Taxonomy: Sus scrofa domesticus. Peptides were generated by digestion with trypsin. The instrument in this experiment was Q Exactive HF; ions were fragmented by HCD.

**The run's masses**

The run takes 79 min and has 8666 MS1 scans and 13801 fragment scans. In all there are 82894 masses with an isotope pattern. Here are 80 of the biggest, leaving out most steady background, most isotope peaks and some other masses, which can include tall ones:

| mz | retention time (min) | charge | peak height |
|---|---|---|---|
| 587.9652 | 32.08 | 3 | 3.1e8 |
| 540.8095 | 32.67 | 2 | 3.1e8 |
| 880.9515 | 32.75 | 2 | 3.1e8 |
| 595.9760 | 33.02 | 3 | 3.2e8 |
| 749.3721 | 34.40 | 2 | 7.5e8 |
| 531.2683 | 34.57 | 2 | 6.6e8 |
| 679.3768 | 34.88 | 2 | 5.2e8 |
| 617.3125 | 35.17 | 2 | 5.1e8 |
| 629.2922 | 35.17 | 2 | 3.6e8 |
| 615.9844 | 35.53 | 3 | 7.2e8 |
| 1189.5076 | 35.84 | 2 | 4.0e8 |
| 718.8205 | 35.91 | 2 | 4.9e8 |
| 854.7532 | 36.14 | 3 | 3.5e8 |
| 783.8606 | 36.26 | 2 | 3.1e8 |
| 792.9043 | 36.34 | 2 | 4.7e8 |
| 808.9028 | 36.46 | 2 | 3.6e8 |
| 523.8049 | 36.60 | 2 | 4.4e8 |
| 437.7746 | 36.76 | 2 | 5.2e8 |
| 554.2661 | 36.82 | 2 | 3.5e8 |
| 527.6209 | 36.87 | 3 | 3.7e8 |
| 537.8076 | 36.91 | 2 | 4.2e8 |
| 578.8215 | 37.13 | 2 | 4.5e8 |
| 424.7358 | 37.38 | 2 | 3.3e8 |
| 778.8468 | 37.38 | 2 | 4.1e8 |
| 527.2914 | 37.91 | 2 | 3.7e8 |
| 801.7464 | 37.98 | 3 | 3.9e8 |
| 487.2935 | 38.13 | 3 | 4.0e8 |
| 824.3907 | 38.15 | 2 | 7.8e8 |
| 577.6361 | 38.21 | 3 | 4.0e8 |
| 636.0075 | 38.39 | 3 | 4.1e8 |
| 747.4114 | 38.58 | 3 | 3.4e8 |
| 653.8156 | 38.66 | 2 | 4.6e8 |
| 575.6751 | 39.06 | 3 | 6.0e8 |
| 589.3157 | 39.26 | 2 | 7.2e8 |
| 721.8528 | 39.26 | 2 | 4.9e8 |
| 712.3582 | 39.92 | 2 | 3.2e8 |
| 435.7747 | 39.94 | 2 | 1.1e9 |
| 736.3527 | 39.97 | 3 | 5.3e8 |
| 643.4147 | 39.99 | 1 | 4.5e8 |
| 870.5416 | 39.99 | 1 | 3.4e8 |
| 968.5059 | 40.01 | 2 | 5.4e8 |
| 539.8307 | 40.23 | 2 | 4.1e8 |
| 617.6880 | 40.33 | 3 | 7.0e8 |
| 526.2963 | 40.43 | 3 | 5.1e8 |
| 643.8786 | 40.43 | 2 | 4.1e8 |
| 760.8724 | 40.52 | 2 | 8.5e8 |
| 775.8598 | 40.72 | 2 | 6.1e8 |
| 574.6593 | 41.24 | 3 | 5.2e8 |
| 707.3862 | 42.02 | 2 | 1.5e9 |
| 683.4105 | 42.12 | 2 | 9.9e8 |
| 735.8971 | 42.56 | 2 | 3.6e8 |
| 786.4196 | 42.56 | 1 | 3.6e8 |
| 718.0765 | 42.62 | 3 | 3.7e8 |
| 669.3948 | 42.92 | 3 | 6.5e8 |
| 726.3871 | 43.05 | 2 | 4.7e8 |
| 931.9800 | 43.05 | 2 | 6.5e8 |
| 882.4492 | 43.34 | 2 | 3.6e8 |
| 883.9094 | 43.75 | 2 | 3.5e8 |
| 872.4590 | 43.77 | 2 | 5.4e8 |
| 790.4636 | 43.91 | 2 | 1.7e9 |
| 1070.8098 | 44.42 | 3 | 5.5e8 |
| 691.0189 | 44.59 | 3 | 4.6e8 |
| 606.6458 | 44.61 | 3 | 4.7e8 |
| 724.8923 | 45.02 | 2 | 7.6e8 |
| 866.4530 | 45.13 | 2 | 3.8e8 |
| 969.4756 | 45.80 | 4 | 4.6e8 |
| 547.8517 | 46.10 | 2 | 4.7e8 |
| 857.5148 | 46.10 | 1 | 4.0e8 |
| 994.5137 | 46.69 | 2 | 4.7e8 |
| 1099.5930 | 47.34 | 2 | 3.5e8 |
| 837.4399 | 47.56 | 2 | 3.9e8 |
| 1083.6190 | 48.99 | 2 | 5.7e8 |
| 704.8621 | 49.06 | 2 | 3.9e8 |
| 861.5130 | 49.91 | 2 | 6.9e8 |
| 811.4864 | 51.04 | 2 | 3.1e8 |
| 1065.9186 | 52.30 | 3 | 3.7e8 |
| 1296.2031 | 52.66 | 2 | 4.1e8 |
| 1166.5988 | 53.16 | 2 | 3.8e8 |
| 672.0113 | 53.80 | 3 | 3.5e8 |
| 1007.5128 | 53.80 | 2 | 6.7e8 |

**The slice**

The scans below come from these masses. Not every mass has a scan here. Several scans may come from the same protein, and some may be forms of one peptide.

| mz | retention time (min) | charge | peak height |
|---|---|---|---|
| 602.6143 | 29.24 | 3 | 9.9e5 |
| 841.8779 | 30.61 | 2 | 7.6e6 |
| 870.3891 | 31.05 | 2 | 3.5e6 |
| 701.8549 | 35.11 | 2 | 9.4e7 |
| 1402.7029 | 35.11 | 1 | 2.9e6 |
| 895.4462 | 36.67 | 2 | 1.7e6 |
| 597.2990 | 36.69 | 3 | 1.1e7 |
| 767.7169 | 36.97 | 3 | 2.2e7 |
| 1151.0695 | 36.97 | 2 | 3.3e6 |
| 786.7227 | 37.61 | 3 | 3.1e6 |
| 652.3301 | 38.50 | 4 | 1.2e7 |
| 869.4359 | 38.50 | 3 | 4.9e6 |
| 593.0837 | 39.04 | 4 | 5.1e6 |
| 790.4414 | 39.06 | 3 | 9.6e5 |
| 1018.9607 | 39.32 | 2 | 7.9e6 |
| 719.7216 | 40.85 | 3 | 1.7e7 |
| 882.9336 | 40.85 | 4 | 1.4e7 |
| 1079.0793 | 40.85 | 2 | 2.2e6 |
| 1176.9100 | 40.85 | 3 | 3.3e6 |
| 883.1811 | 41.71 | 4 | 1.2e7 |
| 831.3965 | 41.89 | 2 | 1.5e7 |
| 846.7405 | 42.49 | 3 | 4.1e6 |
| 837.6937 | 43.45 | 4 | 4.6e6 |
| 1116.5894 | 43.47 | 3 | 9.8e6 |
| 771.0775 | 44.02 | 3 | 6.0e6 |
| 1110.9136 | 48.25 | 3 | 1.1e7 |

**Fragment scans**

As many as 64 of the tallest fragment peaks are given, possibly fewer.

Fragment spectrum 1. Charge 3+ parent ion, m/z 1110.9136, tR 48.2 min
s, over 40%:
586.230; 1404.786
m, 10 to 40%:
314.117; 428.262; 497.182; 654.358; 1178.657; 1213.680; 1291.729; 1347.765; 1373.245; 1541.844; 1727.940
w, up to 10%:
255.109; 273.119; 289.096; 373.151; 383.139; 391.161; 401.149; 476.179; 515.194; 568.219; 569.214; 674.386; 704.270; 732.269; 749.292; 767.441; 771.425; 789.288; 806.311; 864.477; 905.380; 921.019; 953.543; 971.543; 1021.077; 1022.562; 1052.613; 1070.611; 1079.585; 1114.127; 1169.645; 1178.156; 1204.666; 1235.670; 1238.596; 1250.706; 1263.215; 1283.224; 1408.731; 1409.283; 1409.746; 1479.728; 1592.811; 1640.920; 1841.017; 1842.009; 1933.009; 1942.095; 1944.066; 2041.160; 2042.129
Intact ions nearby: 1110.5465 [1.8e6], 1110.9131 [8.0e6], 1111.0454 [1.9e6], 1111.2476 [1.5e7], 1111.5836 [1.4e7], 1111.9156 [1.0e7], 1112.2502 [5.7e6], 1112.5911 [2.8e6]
Call: C(pyrocam)VASNAYGVAQSVVTLSVHGPPTVSVLPEGPVR [70%]; alternatively something unlisted [30%]
Source protein: Basement membrane-specific heparan sulfate proteoglycan core protein (A0A481BCW8), if the peptide is right
What each peak is: internal ASN-H2O 255.109, internal ASN 273.119, b3 314.117, a4 373.151, b4-H2O 383.139, b4 401.149, y4 428.262, b5-H2O 497.182, b5 515.194, b6-H2O 568.219, b6 586.230, y6 654.358, y13^2 674.386, b7-NH3 732.269, b7 749.292, y7 767.441, y15^2 771.425, b8-NH3 789.288, b8 806.311, y17^2 864.477, b9 905.380, y18^2 921.019, y9 953.543, y19^2 971.543, y20^2 1021.077, y10 1052.613, y21^2 1070.611, y22^2 1114.127, y23-NH3^2 1169.645, y23^2 1178.156, y23^2 13C 1178.657, y24-H2O^2 1204.666, y24^2 1213.680, y12 1250.706, y25^2 1263.215, y26^2 1291.729, y13 1347.765, y27^2 1373.245, y14 1404.786, y15 1541.844, y16 1640.920, y17 1727.940, y18 1841.017, y18 13C 1842.009, y19 1942.095, y20 2041.160

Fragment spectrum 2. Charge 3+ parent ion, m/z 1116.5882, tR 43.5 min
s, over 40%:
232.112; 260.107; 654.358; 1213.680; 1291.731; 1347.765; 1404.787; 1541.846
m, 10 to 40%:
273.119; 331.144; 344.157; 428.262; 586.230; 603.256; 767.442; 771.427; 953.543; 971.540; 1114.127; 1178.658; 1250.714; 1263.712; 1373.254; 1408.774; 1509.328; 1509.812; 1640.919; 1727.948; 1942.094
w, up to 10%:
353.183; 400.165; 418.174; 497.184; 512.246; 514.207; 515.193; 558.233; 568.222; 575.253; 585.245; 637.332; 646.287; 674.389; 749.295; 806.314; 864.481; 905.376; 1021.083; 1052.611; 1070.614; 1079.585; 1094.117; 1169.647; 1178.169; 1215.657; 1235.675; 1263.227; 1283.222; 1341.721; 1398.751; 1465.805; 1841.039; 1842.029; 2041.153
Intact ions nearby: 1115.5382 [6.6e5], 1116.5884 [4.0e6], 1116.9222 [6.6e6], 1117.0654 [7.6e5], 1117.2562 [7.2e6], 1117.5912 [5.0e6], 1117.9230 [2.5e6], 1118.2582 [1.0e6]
Call: C(cam)VASNAYGVAQSVVTLSVHGPPTVSVLPEGPVR [99%]
Source protein: Basement membrane-specific heparan sulfate proteoglycan core protein (A0A481BCW8)
What each peak is: a2 232.112, b2 260.107, internal ASN 273.119, b3 331.144, internal ASNA 344.157, internal GPPT 353.183, b4-H2O 400.165, b4 418.174, y4 428.262, b5-H2O 514.207, b5-NH3 515.193, b6-H2O 585.245, b6-NH3 586.230, b6 603.256, y6-NH3 637.332, y6 654.358, y13^2 674.389, b7-NH3 749.295, y7 767.442, y15^2 771.427, b8-NH3 806.314, y17^2 864.481, b9-NH3 905.376, y9 953.543, y19^2 971.540, y20^2 1021.083, y10 1052.611, y21^2 1070.614, y22^2 1114.127, y23-NH3^2 1169.647, y23^2 1178.169, y24^2 1213.680, y12 1250.714, y25^2 1263.227, y26-NH3^2 1283.222, y26^2 1291.731, y13 1347.765, y27^2 1373.254, y14 1404.787, y28^2 1408.774, y29^2 1465.805, y30^2 1509.328, y15 1541.846, y16 1640.919, y17 1727.948, y18 1841.039, y18 13C 1842.029, y19 1942.094, y20 2041.153

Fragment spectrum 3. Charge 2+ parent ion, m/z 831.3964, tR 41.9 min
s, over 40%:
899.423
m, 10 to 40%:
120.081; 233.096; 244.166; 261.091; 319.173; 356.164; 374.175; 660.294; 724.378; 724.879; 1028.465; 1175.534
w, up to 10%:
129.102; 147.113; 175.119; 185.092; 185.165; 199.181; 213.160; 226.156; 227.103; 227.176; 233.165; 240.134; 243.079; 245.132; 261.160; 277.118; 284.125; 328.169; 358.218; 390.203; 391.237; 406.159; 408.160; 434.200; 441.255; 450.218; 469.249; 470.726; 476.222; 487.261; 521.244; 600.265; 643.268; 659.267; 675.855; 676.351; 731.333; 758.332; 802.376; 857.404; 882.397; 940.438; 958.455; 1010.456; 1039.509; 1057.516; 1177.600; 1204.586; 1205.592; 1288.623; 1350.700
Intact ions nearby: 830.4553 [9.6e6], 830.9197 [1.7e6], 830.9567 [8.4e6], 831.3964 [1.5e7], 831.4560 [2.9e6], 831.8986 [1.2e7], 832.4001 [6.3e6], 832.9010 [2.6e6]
Call: EMLLFEPAAPEDSGR [99%]
Source protein: Basement membrane-specific heparan sulfate proteoglycan core protein (A0A481BCW8)
What each peak is: Imm-F 120.081, y1 175.119, internal LL-CO 199.181, internal EP 227.103, internal LL 227.176, a2 233.096, internal LF-CO 233.165, internal PAA 240.134, b2-H2O 243.079, internal ML 245.132, b2 261.091, internal LF 261.160, internal FE 277.118, y3 319.173, b3-H2O 356.164, internal MLL 358.218, b3 374.175, internal LFE 390.203, y4 434.200, y9^2 450.218, b4-H2O 469.249, b4 487.261, y6-NH3 643.268, y6 660.294, y7 731.333, y8 802.376, y9-NH3 882.397, y9 899.423, y10-H2O 1010.456, y10 1028.465, y11 1175.534, y12 1288.623

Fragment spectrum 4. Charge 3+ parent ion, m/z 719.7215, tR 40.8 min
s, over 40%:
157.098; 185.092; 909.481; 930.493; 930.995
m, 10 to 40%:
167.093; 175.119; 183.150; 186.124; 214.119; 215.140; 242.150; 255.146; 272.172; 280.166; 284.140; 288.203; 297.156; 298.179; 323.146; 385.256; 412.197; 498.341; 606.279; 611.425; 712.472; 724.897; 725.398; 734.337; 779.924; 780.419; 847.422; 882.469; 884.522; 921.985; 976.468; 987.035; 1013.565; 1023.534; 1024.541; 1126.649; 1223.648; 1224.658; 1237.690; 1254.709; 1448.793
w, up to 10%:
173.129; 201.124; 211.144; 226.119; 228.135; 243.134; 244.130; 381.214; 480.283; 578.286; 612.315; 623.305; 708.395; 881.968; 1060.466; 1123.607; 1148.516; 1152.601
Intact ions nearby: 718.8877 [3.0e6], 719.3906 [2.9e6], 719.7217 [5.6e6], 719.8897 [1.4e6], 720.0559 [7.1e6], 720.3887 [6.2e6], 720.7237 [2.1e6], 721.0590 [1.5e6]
Call: SPLPWQH(cam)QLEGDTLIIPR [90%]
Source protein: Basement membrane-specific heparan sulfate proteoglycan core protein (A0A481BCW8)
What each peak is: a2 157.098, y1 175.119, internal PL-CO 183.150, b2 185.092, internal PL 211.144, internal TL 215.140, internal QL 242.150, internal LE 243.134, y2-NH3 255.146, y2 272.172, b3-H2O 280.166, internal PW 284.140, b3 298.179, internal QH(cam) 323.146, y3 385.256, internal PWQ 412.197, y4 498.341, internal PWQH(cam) 606.279, y5 611.425, y6 712.472, y12^2 724.897, y12^2 13C 725.398, internal PWQH(cam)Q 734.337, y13-H2O^2 779.924, y13-NH3^2 780.419, internal PWQH(cam)QL 847.422, y14^2 881.968, y14^2 13C 882.469, y8 884.522, y15-NH3^2 921.985, y15^2 930.493, y15^2 13C 930.995, y16^2 987.035, y9 1013.565, y10 1126.649, y11-NH3 1237.690, y11 1254.709, y12 1448.793

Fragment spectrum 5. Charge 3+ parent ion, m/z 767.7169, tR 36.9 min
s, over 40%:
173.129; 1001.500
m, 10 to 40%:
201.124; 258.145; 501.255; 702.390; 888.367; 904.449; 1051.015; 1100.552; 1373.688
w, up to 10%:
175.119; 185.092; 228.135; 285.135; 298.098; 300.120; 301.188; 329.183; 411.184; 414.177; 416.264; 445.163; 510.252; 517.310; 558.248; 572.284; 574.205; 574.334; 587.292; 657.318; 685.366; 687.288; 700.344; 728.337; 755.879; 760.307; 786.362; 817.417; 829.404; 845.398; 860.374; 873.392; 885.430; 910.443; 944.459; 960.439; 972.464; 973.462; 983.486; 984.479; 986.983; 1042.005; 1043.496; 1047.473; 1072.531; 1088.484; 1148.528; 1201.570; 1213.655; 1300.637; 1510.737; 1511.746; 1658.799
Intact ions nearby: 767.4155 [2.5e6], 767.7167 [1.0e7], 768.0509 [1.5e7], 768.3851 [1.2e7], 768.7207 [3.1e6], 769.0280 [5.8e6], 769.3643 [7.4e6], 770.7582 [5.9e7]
Call: SIGASVEFHC(cam)IVPSDQGTQLR [99%]
Source protein: Basement membrane-specific heparan sulfate proteoglycan core protein (A0A481BCW8)
What each peak is: a2 173.129, y1 175.119, internal PS 185.092, b2 201.124, b3 258.145, internal FH 285.135, internal HC(cam) 298.098, internal PSD 300.120, a4 301.188, b4 329.183, internal HC(cam)I 411.184, internal EFH 414.177, y3 416.264, internal FHC(cam) 445.163, y9^2 501.255, internal HC(cam)IV 510.252, y4 517.310, internal FHC(cam)I 558.248, internal EFHC(cam) 574.205, y5 574.334, y6-NH3 685.366, y6 702.390, y13^2 755.879, y7 817.417, y14^2 829.404, y8 904.449, b9-H2O 910.443, y9-H2O 983.486, y9-NH3 984.479, y17^2 986.983, y9 1001.500, y19-H2O^2 1042.005, y19^2 1051.015, b10 1088.484, b11 1201.570, y11 1213.655, b12 1300.637, y12 1373.688, y13 1510.737, y13 13C 1511.746

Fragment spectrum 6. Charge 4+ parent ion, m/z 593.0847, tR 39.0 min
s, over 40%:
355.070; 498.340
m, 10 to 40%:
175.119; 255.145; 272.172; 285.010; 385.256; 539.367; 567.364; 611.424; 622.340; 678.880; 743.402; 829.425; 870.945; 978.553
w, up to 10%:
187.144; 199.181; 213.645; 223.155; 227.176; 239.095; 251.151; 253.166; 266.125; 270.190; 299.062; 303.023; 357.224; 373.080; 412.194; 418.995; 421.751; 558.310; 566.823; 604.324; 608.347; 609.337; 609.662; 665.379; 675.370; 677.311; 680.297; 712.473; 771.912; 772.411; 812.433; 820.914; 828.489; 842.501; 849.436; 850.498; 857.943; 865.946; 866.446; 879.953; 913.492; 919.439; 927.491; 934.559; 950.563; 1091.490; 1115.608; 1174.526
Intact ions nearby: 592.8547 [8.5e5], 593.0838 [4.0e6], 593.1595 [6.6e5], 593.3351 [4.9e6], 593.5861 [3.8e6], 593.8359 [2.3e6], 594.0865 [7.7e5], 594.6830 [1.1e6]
Relative to scan 4, this peptide measures about 212.17 Da heavier. Shared peaks include that scan's y1, y2, y3, y4, y5 and y6.
Call: LRSPLPWQHQLEGDTLIIPR [99%]
Source protein: Basement membrane-specific heparan sulfate proteoglycan core protein (A0A481BCW8)
What each peak is: y1 175.119, internal LI-CO 199.181, internal LI 227.176, b2-NH3 253.166, y2-NH3 255.145, internal QH 266.125, b2 270.190, y2 272.172, b3 357.224, y3 385.256, y4 498.340, a5 539.367, b9^2 558.310, b5 567.364, y5 611.424, b10^2 622.340, internal PWQHQ 677.311, b11^2 678.880, y6 712.473, b12^2 743.402, b13^2 771.912, b13^2 13C 772.411, b14-NH3^2 820.914, b14^2 829.425, b7 850.498, b15-H2O^2 870.945, b15^2 879.953, b16-H2O^2 927.491, a8 950.563, b8 978.553, b9 1115.608

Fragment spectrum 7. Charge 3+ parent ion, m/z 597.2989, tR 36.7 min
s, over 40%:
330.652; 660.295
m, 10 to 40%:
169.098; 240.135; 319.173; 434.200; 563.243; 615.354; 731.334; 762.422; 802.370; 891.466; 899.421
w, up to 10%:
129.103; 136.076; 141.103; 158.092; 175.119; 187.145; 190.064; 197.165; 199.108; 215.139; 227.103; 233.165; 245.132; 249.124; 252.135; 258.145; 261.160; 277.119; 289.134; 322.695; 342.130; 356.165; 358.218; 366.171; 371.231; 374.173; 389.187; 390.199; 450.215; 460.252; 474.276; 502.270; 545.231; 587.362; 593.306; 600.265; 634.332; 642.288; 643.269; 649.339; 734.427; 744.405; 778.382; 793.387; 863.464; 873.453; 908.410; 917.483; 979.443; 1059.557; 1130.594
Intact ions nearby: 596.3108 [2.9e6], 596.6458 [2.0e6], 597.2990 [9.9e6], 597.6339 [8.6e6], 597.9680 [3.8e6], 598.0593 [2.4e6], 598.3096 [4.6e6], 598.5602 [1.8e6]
Compared with scan 3, the neutral mass is about 128.10 Da heavier. Recurring here: scan 3's y1, y3, y4, y6, y7, y8, y9 and y9^2. Moved by the same mass: scan 3's b2 to 389.187 (b3 here), b3 to 502.270 (b4 here), b4 to 615.354 (b5 here).
Call: KEMLLFEPAAPEDSGR [99%]
Source protein: Basement membrane-specific heparan sulfate proteoglycan core protein (A0A481BCW8)
What each peak is: internal PA-CO 141.103, y1-NH3 158.092, internal PA 169.098, y1 175.119, internal EP-CO 199.108, internal EP 227.103, internal LF-CO 233.165, b2-H2O 240.135, internal ML 245.132, internal FE-CO 249.124, b2 258.145, internal LF 261.160, internal FE 277.119, y3 319.173, y6^2 330.652, internal PED 342.130, internal EML-H2O 356.165, internal MLL 358.218, y7^2 366.171, internal EML 374.173, b3 389.187, y4 434.200, y9^2 450.215, a4 474.276, b4 502.270, y5-H2O 545.231, y5 563.243, a5 587.362, b5 615.354, y6-H2O 642.288, y6-NH3 643.269, y6 660.295, y7 731.334, a6 734.427, b6 762.422, y8 802.370, b7-H2O 873.453, b7 891.466, y9 899.421, b9 1059.557, b10 1130.594

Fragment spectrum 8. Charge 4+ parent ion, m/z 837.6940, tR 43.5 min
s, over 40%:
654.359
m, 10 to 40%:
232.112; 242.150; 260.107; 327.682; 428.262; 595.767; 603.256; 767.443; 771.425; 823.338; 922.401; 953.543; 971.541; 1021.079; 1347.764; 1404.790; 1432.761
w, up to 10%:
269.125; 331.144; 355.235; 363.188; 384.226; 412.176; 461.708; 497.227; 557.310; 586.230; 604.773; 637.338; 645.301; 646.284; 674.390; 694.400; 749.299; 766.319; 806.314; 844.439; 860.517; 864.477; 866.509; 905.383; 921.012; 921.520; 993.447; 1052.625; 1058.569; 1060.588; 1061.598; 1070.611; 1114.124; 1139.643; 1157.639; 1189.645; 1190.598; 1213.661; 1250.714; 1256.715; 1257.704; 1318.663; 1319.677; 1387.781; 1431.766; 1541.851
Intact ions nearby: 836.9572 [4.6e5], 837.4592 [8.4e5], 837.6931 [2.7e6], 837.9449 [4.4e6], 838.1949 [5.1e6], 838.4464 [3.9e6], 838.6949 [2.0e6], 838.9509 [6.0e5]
The same neutral mass as scan 2, in a different charge state and at about the same time. Shared peaks include that scan's y15, y15^2, y17^2, y19^2, y20^2, y21^2, y22^2 and y24^2.
Call: C(cam)VASNAYGVAQSVVTLSVHGPPTVSVLPEGPVR [99%]
Source protein: Basement membrane-specific heparan sulfate proteoglycan core protein (A0A481BCW8)
What each peak is: a2 232.112, b2 260.107, y6^2 327.682, b3 331.144, y7^2 384.226, y4 428.262, y5 557.310, b6-NH3 586.230, b6 603.256, y6-NH3 637.338, y6 654.359, y13^2 674.390, b7-NH3 749.299, b7 766.319, y7 767.443, y15^2 771.425, b8-NH3 806.314, b8 823.338, y17^2 864.477, y8 866.509, b9-NH3 905.383, y18^2 921.012, y18^2 13C 921.520, b9 922.401, y9 953.543, y19^2 971.541, b10 993.447, y20^2 1021.079, y21-H2O^2 1061.598, y21^2 1070.611, y22^2 1114.124, y24^2 1213.661, y12 1250.714, y13 1347.764, y14 1404.790, y15 1541.851

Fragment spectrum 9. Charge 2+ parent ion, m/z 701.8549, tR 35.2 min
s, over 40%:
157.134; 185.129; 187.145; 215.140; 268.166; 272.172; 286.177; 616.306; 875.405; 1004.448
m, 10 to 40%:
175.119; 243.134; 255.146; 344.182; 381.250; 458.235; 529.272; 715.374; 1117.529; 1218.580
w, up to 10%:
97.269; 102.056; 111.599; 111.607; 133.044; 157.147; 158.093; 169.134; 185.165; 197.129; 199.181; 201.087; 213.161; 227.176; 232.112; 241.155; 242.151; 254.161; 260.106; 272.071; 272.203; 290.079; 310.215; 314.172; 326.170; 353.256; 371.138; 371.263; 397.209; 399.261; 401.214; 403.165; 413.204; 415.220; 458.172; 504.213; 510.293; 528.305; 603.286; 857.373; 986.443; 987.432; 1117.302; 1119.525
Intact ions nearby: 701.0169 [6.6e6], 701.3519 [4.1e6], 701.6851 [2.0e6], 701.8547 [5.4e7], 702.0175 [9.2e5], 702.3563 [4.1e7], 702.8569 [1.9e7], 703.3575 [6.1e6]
Call: AITLEC(cam)VSAGEPR [99%]
Source protein: Basement membrane-specific heparan sulfate proteoglycan core protein (A0A481BCW8)
What each peak is: Imm-E 102.056, Imm-C(cam) 133.044, a2 157.134, y1-NH3 158.093, y1 175.119, b2 185.129, internal IT-CO 187.145, internal IT-H2O 197.129, internal IT 215.140, internal C(cam)V-CO 232.112, internal LE 243.134, y2-H2O 254.161, y2-NH3 255.146, internal C(cam)V 260.106, b3-H2O 268.166, internal EC(cam)-H2O 272.071, y2 272.172, b3 286.177, internal EC(cam) 290.079, internal TLE-H2O 326.170, internal TLE 344.182, a4 371.263, b4-H2O 381.250, b4 399.261, y3 401.214, internal LEC(cam) 403.165, y4 458.235, internal TLEC(cam) 504.213, b5-H2O 510.293, b5 528.305, y5 529.272, y6 616.306, y7 715.374, y8 875.405, y9-H2O 986.443, y9 1004.448, y10 1117.529, y11 1218.580

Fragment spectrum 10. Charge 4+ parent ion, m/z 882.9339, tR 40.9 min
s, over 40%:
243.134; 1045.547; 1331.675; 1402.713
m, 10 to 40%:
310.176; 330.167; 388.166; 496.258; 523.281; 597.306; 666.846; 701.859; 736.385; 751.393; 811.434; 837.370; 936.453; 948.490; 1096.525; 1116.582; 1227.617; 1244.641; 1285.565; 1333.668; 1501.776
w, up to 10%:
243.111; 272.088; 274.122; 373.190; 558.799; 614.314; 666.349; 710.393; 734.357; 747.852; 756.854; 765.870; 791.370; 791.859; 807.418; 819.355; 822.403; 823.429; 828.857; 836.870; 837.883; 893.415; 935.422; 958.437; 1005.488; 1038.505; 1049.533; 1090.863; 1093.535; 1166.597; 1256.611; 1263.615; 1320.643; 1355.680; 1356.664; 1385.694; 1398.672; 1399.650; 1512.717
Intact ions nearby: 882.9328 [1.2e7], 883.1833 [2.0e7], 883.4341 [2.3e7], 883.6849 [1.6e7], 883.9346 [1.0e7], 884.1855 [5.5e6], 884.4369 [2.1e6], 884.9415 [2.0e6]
Call: IESSSDSLANGHTLDLNC(cam)LVASQAPHTITWYK [99%]
Source protein: Basement membrane-specific heparan sulfate proteoglycan core protein (A0A481BCW8)
What each peak is: internal ANG 243.111, b2 243.134, internal C(cam)L 274.122, y2 310.176, b3 330.167, internal C(cam)LV 373.190, internal LNC(cam) 388.166, y3 496.258, y8^2 523.281, y9^2 558.799, y4 597.306, y10-NH3^2 614.314, y11^2 666.349, y11^2 13C 666.846, y12^2 701.859, y5 710.393, y13^2 751.393, y6 811.434, y30^4 822.403, y21^3 823.429, y16-NH3^2 936.453, y7 948.490, y8 1045.547, y9 1116.582, y10-NH3 1227.617, y10 1244.641, y11 1331.675, y24^2 1355.680, y12-NH3 1385.694, y12 1402.713, y13 1501.776

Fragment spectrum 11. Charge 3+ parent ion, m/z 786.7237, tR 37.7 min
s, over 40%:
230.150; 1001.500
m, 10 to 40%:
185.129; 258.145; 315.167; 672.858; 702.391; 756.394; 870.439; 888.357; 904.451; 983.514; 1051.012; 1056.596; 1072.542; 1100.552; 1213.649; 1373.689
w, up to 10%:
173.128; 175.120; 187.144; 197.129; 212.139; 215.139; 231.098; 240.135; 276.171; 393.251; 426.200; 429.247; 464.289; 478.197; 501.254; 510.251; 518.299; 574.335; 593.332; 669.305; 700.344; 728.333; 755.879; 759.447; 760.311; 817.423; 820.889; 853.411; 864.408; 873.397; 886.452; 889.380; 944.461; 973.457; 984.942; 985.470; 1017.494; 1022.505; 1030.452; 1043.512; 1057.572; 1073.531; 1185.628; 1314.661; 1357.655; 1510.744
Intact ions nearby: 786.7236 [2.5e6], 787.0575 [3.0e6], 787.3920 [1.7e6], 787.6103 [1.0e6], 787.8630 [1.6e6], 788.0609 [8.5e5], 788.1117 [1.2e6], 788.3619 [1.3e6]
Compared with scan 5, the neutral mass is about 57.02 Da heavier. Recurring here: scan 5's y8, y9, y9^2, y11, y12, y13, y13^2 and y19^2. Shifted by that mass: that scan's b2 to 258.145, b3 to 315.167, b12 to 1357.655.
Call: (cam)-SIGASVEFHC(cam)IVPSDQGTQLR [65%]; alternatively something unlisted [35%]
Source protein: Basement membrane-specific heparan sulfate proteoglycan core protein (A0A481BCW8), if the peptide is right
What each peak is: y1 175.120, internal VP 197.129, a2 230.150, b2-H2O 240.135, b2 258.145, b3 315.167, y9^2 501.254, internal HC(cam)IV 510.251, y5 574.335, y6 702.391, y13^2 755.879, y7 817.423, y14-NH3^2 820.889, y8-H2O 886.452, y8 904.451, b9 985.470, y9 1001.500, y18^2 1022.505, y19^2 1051.012, y11 1213.649, b12 1357.655, y12 1373.689, y13 1510.744

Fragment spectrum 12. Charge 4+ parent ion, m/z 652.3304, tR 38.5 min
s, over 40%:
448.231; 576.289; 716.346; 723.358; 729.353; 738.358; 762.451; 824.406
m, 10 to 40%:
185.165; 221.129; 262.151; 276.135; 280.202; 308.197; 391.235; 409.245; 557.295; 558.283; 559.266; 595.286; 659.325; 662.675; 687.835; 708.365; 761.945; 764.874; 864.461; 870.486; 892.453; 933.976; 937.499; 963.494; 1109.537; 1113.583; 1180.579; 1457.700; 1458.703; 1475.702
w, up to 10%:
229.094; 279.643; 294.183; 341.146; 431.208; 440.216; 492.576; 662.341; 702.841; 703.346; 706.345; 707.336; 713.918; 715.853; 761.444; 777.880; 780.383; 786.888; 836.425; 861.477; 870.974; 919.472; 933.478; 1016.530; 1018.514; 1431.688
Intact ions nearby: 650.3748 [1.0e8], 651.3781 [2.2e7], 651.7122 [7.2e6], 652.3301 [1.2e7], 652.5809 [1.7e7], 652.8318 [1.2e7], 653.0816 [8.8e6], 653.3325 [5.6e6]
Call: AGETVHLQC(cam)LAHGTPPLTFQWSR [99%]
Source protein: Basement membrane-specific heparan sulfate proteoglycan core protein (A0A481BCW8)
What each peak is: y2 262.151, internal FQ 276.135, y4-H2O^2 279.643, internal PPL 308.197, b4-H2O 341.146, internal TPPL 409.245, y3-NH3 431.208, b5-H2O 440.216, y3 448.231, b14^3 492.576, y9-H2O^2 557.295, y4-H2O 558.283, y4-NH3 559.266, y4 576.289, b6 595.286, b12^2 659.325, b13^2 687.835, b7 708.365, y5 723.358, b14-H2O^2 729.353, b14^2 738.358, b15-H2O^2 777.880, b15^2 786.888, y6 824.406, b8 836.425, y7-H2O 919.472, b18-H2O^2 933.478, b18-NH3^2 933.976, y7 937.499, y8-H2O 1016.530, b10 1109.537, y9-H2O 1113.583, b11 1180.579, b14-H2O 1457.700, b14-NH3 1458.703, b14 1475.702

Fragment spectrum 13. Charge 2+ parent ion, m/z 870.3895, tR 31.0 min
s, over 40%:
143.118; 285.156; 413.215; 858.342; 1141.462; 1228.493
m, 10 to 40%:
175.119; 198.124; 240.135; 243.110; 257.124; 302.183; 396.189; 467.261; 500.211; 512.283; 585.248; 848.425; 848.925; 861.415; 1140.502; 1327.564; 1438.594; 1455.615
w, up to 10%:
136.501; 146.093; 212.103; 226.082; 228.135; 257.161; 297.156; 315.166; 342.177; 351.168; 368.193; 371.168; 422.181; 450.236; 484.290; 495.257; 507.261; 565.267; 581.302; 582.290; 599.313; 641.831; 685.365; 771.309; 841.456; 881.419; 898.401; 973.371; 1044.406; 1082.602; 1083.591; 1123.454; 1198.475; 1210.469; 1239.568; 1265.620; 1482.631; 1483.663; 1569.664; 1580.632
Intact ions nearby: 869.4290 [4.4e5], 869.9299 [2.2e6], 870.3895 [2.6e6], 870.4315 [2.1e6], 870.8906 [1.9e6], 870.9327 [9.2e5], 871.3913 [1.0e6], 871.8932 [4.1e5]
Call: (cam)-LNQVSPADSGEYSC(cam)R [75%]; alternatively something unlisted [25%]
Source protein: Basement membrane-specific heparan sulfate proteoglycan core protein (A0A481BCW8), if the peptide is right
What each peak is: a1 143.118, y1 175.119, internal QV 228.135, internal NQ 243.110, a2 257.161, b2 285.156, internal QVS-H2O 297.156, internal QVS 315.166, internal NQV 342.177, b3-NH3 396.189, b3 413.215, y3 422.181, a4 484.290, b4-NH3 495.257, b4 512.283, b5-H2O 581.302, b5-NH3 582.290, y4 585.248, b5 599.313, y6 771.309, y7 858.342, y8 973.371, y9 1044.406, y10-H2O 1123.454, y10 1141.462, y11 1228.493, y12 1327.564, y13-NH3 1438.594, y13 1455.615, y14 1569.664

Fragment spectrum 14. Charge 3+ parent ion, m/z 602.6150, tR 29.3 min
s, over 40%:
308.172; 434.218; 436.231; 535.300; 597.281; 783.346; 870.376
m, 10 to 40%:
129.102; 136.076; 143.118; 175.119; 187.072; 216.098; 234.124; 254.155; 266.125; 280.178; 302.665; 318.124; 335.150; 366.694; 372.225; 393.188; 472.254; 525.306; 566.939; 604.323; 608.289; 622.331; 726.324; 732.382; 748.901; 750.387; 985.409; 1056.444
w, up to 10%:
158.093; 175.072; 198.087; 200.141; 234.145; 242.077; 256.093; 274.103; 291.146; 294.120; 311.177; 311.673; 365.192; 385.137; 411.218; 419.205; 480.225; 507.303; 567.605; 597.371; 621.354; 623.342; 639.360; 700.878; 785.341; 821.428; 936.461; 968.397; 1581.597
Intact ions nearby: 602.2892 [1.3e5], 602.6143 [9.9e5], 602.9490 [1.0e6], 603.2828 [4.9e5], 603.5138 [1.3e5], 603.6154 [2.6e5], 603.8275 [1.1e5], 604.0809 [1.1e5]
Call: (cam)-LHQVSQADSGEYVC(cam)R [65%]; alternatively LH(cam)QVSQADSGEYVC(cam)R [5%]; alternatively something unlisted [30%]
The peaks do not settle the modification site.
Source protein: Basement membrane-specific heparan sulfate proteoglycan core protein (A0A481BCW8), if the peptide is right
What each peak is under the best match: Imm-Y 136.076, a1 143.118, y1-NH3 158.093, y1 175.119, internal AD 187.072, internal SQ-H2O 198.087, internal SQ 216.098, internal ADS-H2O 256.093, internal HQ 266.125, internal ADS 274.103, a2 280.178, b5-H2O^2 302.665, b2 308.172, b5^2 311.673, y2-NH3 318.124, y2 335.150, internal HQV 365.192, b6-H2O^2 366.694, b7^2 411.218, b3-NH3 419.205, y3 434.218, b3 436.231, a4 507.303, b4 535.300, y4 597.281, b5-H2O 604.323, b5 622.331, y5 726.324, b6-H2O 732.382, b6 750.387, y6 783.346, b7 821.428, y7 870.376, b8 936.461, y8 985.409, y9 1056.444

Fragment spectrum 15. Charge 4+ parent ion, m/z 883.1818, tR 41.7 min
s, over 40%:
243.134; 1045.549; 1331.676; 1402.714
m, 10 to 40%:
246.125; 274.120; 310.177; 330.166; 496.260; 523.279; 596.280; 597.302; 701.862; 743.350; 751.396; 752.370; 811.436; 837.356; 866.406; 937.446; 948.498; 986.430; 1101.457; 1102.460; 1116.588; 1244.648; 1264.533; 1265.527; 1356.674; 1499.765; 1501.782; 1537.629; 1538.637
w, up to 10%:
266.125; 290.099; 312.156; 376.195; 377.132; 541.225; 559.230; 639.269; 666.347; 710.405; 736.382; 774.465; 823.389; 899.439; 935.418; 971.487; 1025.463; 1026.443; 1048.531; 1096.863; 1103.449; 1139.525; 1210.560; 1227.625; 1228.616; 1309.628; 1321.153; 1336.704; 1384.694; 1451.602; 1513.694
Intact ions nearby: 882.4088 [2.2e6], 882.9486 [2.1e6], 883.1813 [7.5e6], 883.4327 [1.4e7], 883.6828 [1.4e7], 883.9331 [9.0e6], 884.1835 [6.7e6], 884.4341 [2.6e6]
Relative to scan 10, the neutral mass is about 0.99 Da heavier. The peaks in common include that scan's y9, y10, y11, y11^2, y12, y12^2, y13 and y13^2.
Call: IESSSDSLAN(deam)GHTLDLNC(cam)LVASQAPHTITWYK [60%]; alternatively IESSSDSLANGHTLDLN(deam)C(cam)LVASQAPHTITWYK [10%]; alternatively something unlisted [30%]
The peaks do not settle the modification site.
Source protein: Basement membrane-specific heparan sulfate proteoglycan core protein (A0A481BCW8), if the peptide is right
What each peak is under the best match: b2 243.134, internal C(cam)L 274.120, internal SSD 290.099, y2 310.177, b3-H2O 312.156, b3 330.166, internal SSSD 377.132, y3 496.260, y8^2 523.279, y4 597.302, y11^2 666.347, y12^2 701.862, internal PHTITW 736.382, y13^2 751.396, y6 811.436, y7 948.498, y8 1045.549, y9 1116.588, y10-NH3 1227.625, y10 1244.648, y11 1331.676, y12-H2O 1384.694, y12 1402.714, y13 1501.782

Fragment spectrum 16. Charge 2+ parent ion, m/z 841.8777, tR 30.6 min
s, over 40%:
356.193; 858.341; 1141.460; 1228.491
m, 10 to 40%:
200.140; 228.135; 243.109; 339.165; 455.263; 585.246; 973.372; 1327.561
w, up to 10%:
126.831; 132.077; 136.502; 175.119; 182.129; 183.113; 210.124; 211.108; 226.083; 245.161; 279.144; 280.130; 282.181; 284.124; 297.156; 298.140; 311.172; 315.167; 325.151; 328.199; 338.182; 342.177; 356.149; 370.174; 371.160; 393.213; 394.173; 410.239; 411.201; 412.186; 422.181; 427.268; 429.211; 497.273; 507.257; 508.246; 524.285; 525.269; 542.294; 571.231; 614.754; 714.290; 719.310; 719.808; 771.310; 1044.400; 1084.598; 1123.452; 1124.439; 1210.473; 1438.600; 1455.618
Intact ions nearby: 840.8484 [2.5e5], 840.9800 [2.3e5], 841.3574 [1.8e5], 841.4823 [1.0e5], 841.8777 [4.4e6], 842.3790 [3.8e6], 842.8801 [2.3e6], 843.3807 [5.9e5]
Call: LNQVSPADSGEYSC(cam)R [99%]
Source protein: Basement membrane-specific heparan sulfate proteoglycan core protein (A0A481BCW8)
What each peak is: y1 175.119, a2 200.140, b2-H2O 210.124, b2-NH3 211.108, b2 228.135, internal NQ 243.109, internal PAD 284.124, internal QVS-H2O 297.156, internal QVS 315.167, a3 328.199, b3-H2O 338.182, b3-NH3 339.165, internal NQV 342.177, b3 356.193, y3 422.181, a4 427.268, internal NQVS 429.211, b4 455.263, b5-H2O 524.285, b5-NH3 525.269, b5 542.294, y10^2 571.231, y4 585.246, y11^2 614.754, y5 714.290, y13-H2O^2 719.310, y13-H2O^2 13C 719.808, y6 771.310, y7 858.341, y8 973.372, y9 1044.400, y10-H2O 1123.452, y10-NH3 1124.439, y10 1141.460, y11-H2O 1210.473, y11 1228.491, y12 1327.561, y13-NH3 1438.600, y13 1455.618

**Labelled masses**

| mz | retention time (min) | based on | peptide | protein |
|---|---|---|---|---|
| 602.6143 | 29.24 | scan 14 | (cam)-LHQVSQADSGEYVC(cam)R (uncertain) | Basement membrane-specific heparan sulfate proteoglycan core protein (A0A481BCW8), if the peptide is right |
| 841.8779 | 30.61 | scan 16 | LNQVSPADSGEYSC(cam)R | Basement membrane-specific heparan sulfate proteoglycan core protein (A0A481BCW8) |
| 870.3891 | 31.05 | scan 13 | (cam)-LNQVSPADSGEYSC(cam)R (uncertain) | Basement membrane-specific heparan sulfate proteoglycan core protein (A0A481BCW8), if the peptide is right |
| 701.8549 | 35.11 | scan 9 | AITLEC(cam)VSAGEPR | Basement membrane-specific heparan sulfate proteoglycan core protein (A0A481BCW8) |
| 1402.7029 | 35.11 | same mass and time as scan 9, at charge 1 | AITLEC(cam)VSAGEPR | Basement membrane-specific heparan sulfate proteoglycan core protein (A0A481BCW8) |
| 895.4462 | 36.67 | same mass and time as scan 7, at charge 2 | KEMLLFEPAAPEDSGR | Basement membrane-specific heparan sulfate proteoglycan core protein (A0A481BCW8) |
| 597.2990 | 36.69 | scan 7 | KEMLLFEPAAPEDSGR | Basement membrane-specific heparan sulfate proteoglycan core protein (A0A481BCW8) |
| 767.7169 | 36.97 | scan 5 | SIGASVEFHC(cam)IVPSDQGTQLR | Basement membrane-specific heparan sulfate proteoglycan core protein (A0A481BCW8) |
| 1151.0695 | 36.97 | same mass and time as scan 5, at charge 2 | SIGASVEFHC(cam)IVPSDQGTQLR | Basement membrane-specific heparan sulfate proteoglycan core protein (A0A481BCW8) |
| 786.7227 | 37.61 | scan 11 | (cam)-SIGASVEFHC(cam)IVPSDQGTQLR (uncertain) | Basement membrane-specific heparan sulfate proteoglycan core protein (A0A481BCW8), if the peptide is right |
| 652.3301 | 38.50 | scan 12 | AGETVHLQC(cam)LAHGTPPLTFQWSR | Basement membrane-specific heparan sulfate proteoglycan core protein (A0A481BCW8) |
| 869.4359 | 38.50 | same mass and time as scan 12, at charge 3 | AGETVHLQC(cam)LAHGTPPLTFQWSR | Basement membrane-specific heparan sulfate proteoglycan core protein (A0A481BCW8) |
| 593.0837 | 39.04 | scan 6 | LRSPLPWQHQLEGDTLIIPR | Basement membrane-specific heparan sulfate proteoglycan core protein (A0A481BCW8) |
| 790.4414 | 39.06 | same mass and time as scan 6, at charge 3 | LRSPLPWQHQLEGDTLIIPR | Basement membrane-specific heparan sulfate proteoglycan core protein (A0A481BCW8) |
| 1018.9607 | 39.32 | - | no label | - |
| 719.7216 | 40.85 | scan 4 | SPLPWQH(cam)QLEGDTLIIPR | Basement membrane-specific heparan sulfate proteoglycan core protein (A0A481BCW8) |
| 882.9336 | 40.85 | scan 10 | IESSSDSLANGHTLDLNC(cam)LVASQAPHTITWYK | Basement membrane-specific heparan sulfate proteoglycan core protein (A0A481BCW8) |
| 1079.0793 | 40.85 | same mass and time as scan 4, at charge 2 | SPLPWQH(cam)QLEGDTLIIPR | Basement membrane-specific heparan sulfate proteoglycan core protein (A0A481BCW8) |
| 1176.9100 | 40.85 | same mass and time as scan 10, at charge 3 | IESSSDSLANGHTLDLNC(cam)LVASQAPHTITWYK | Basement membrane-specific heparan sulfate proteoglycan core protein (A0A481BCW8) |
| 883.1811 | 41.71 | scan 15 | IESSSDSLAN(deam)GHTLDLNC(cam)LVASQAPHTITWYK (uncertain) | Basement membrane-specific heparan sulfate proteoglycan core protein (A0A481BCW8), if the peptide is right |
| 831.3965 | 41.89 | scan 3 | EMLLFEPAAPEDSGR | Basement membrane-specific heparan sulfate proteoglycan core protein (A0A481BCW8) |
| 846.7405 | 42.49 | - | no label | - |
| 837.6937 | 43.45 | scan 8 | C(cam)VASNAYGVAQSVVTLSVHGPPTVSVLPEGPVR | Basement membrane-specific heparan sulfate proteoglycan core protein (A0A481BCW8) |
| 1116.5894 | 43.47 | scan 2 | C(cam)VASNAYGVAQSVVTLSVHGPPTVSVLPEGPVR | Basement membrane-specific heparan sulfate proteoglycan core protein (A0A481BCW8) |
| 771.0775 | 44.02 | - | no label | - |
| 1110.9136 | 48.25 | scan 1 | C(pyrocam)VASNAYGVAQSVVTLSVHGPPTVSVLPEGPVR (uncertain) | Basement membrane-specific heparan sulfate proteoglycan core protein (A0A481BCW8), if the peptide is right |

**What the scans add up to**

- Scans 2, 3, 4, 5, 6, 7, 8, 9, 10, 12 and 16: 10 peptides of Basement membrane-specific heparan sulfate proteoglycan core protein (A0A481BCW8). These scans cover residues 2551-2582, 2893-2907, 3104-3136, 3142-3154, 3260-3279, 3324-3346, 3359-3374 and 3424-3444 of its 4403 residues. Scans 1, 11, 13, 14 and 15 may belong here too.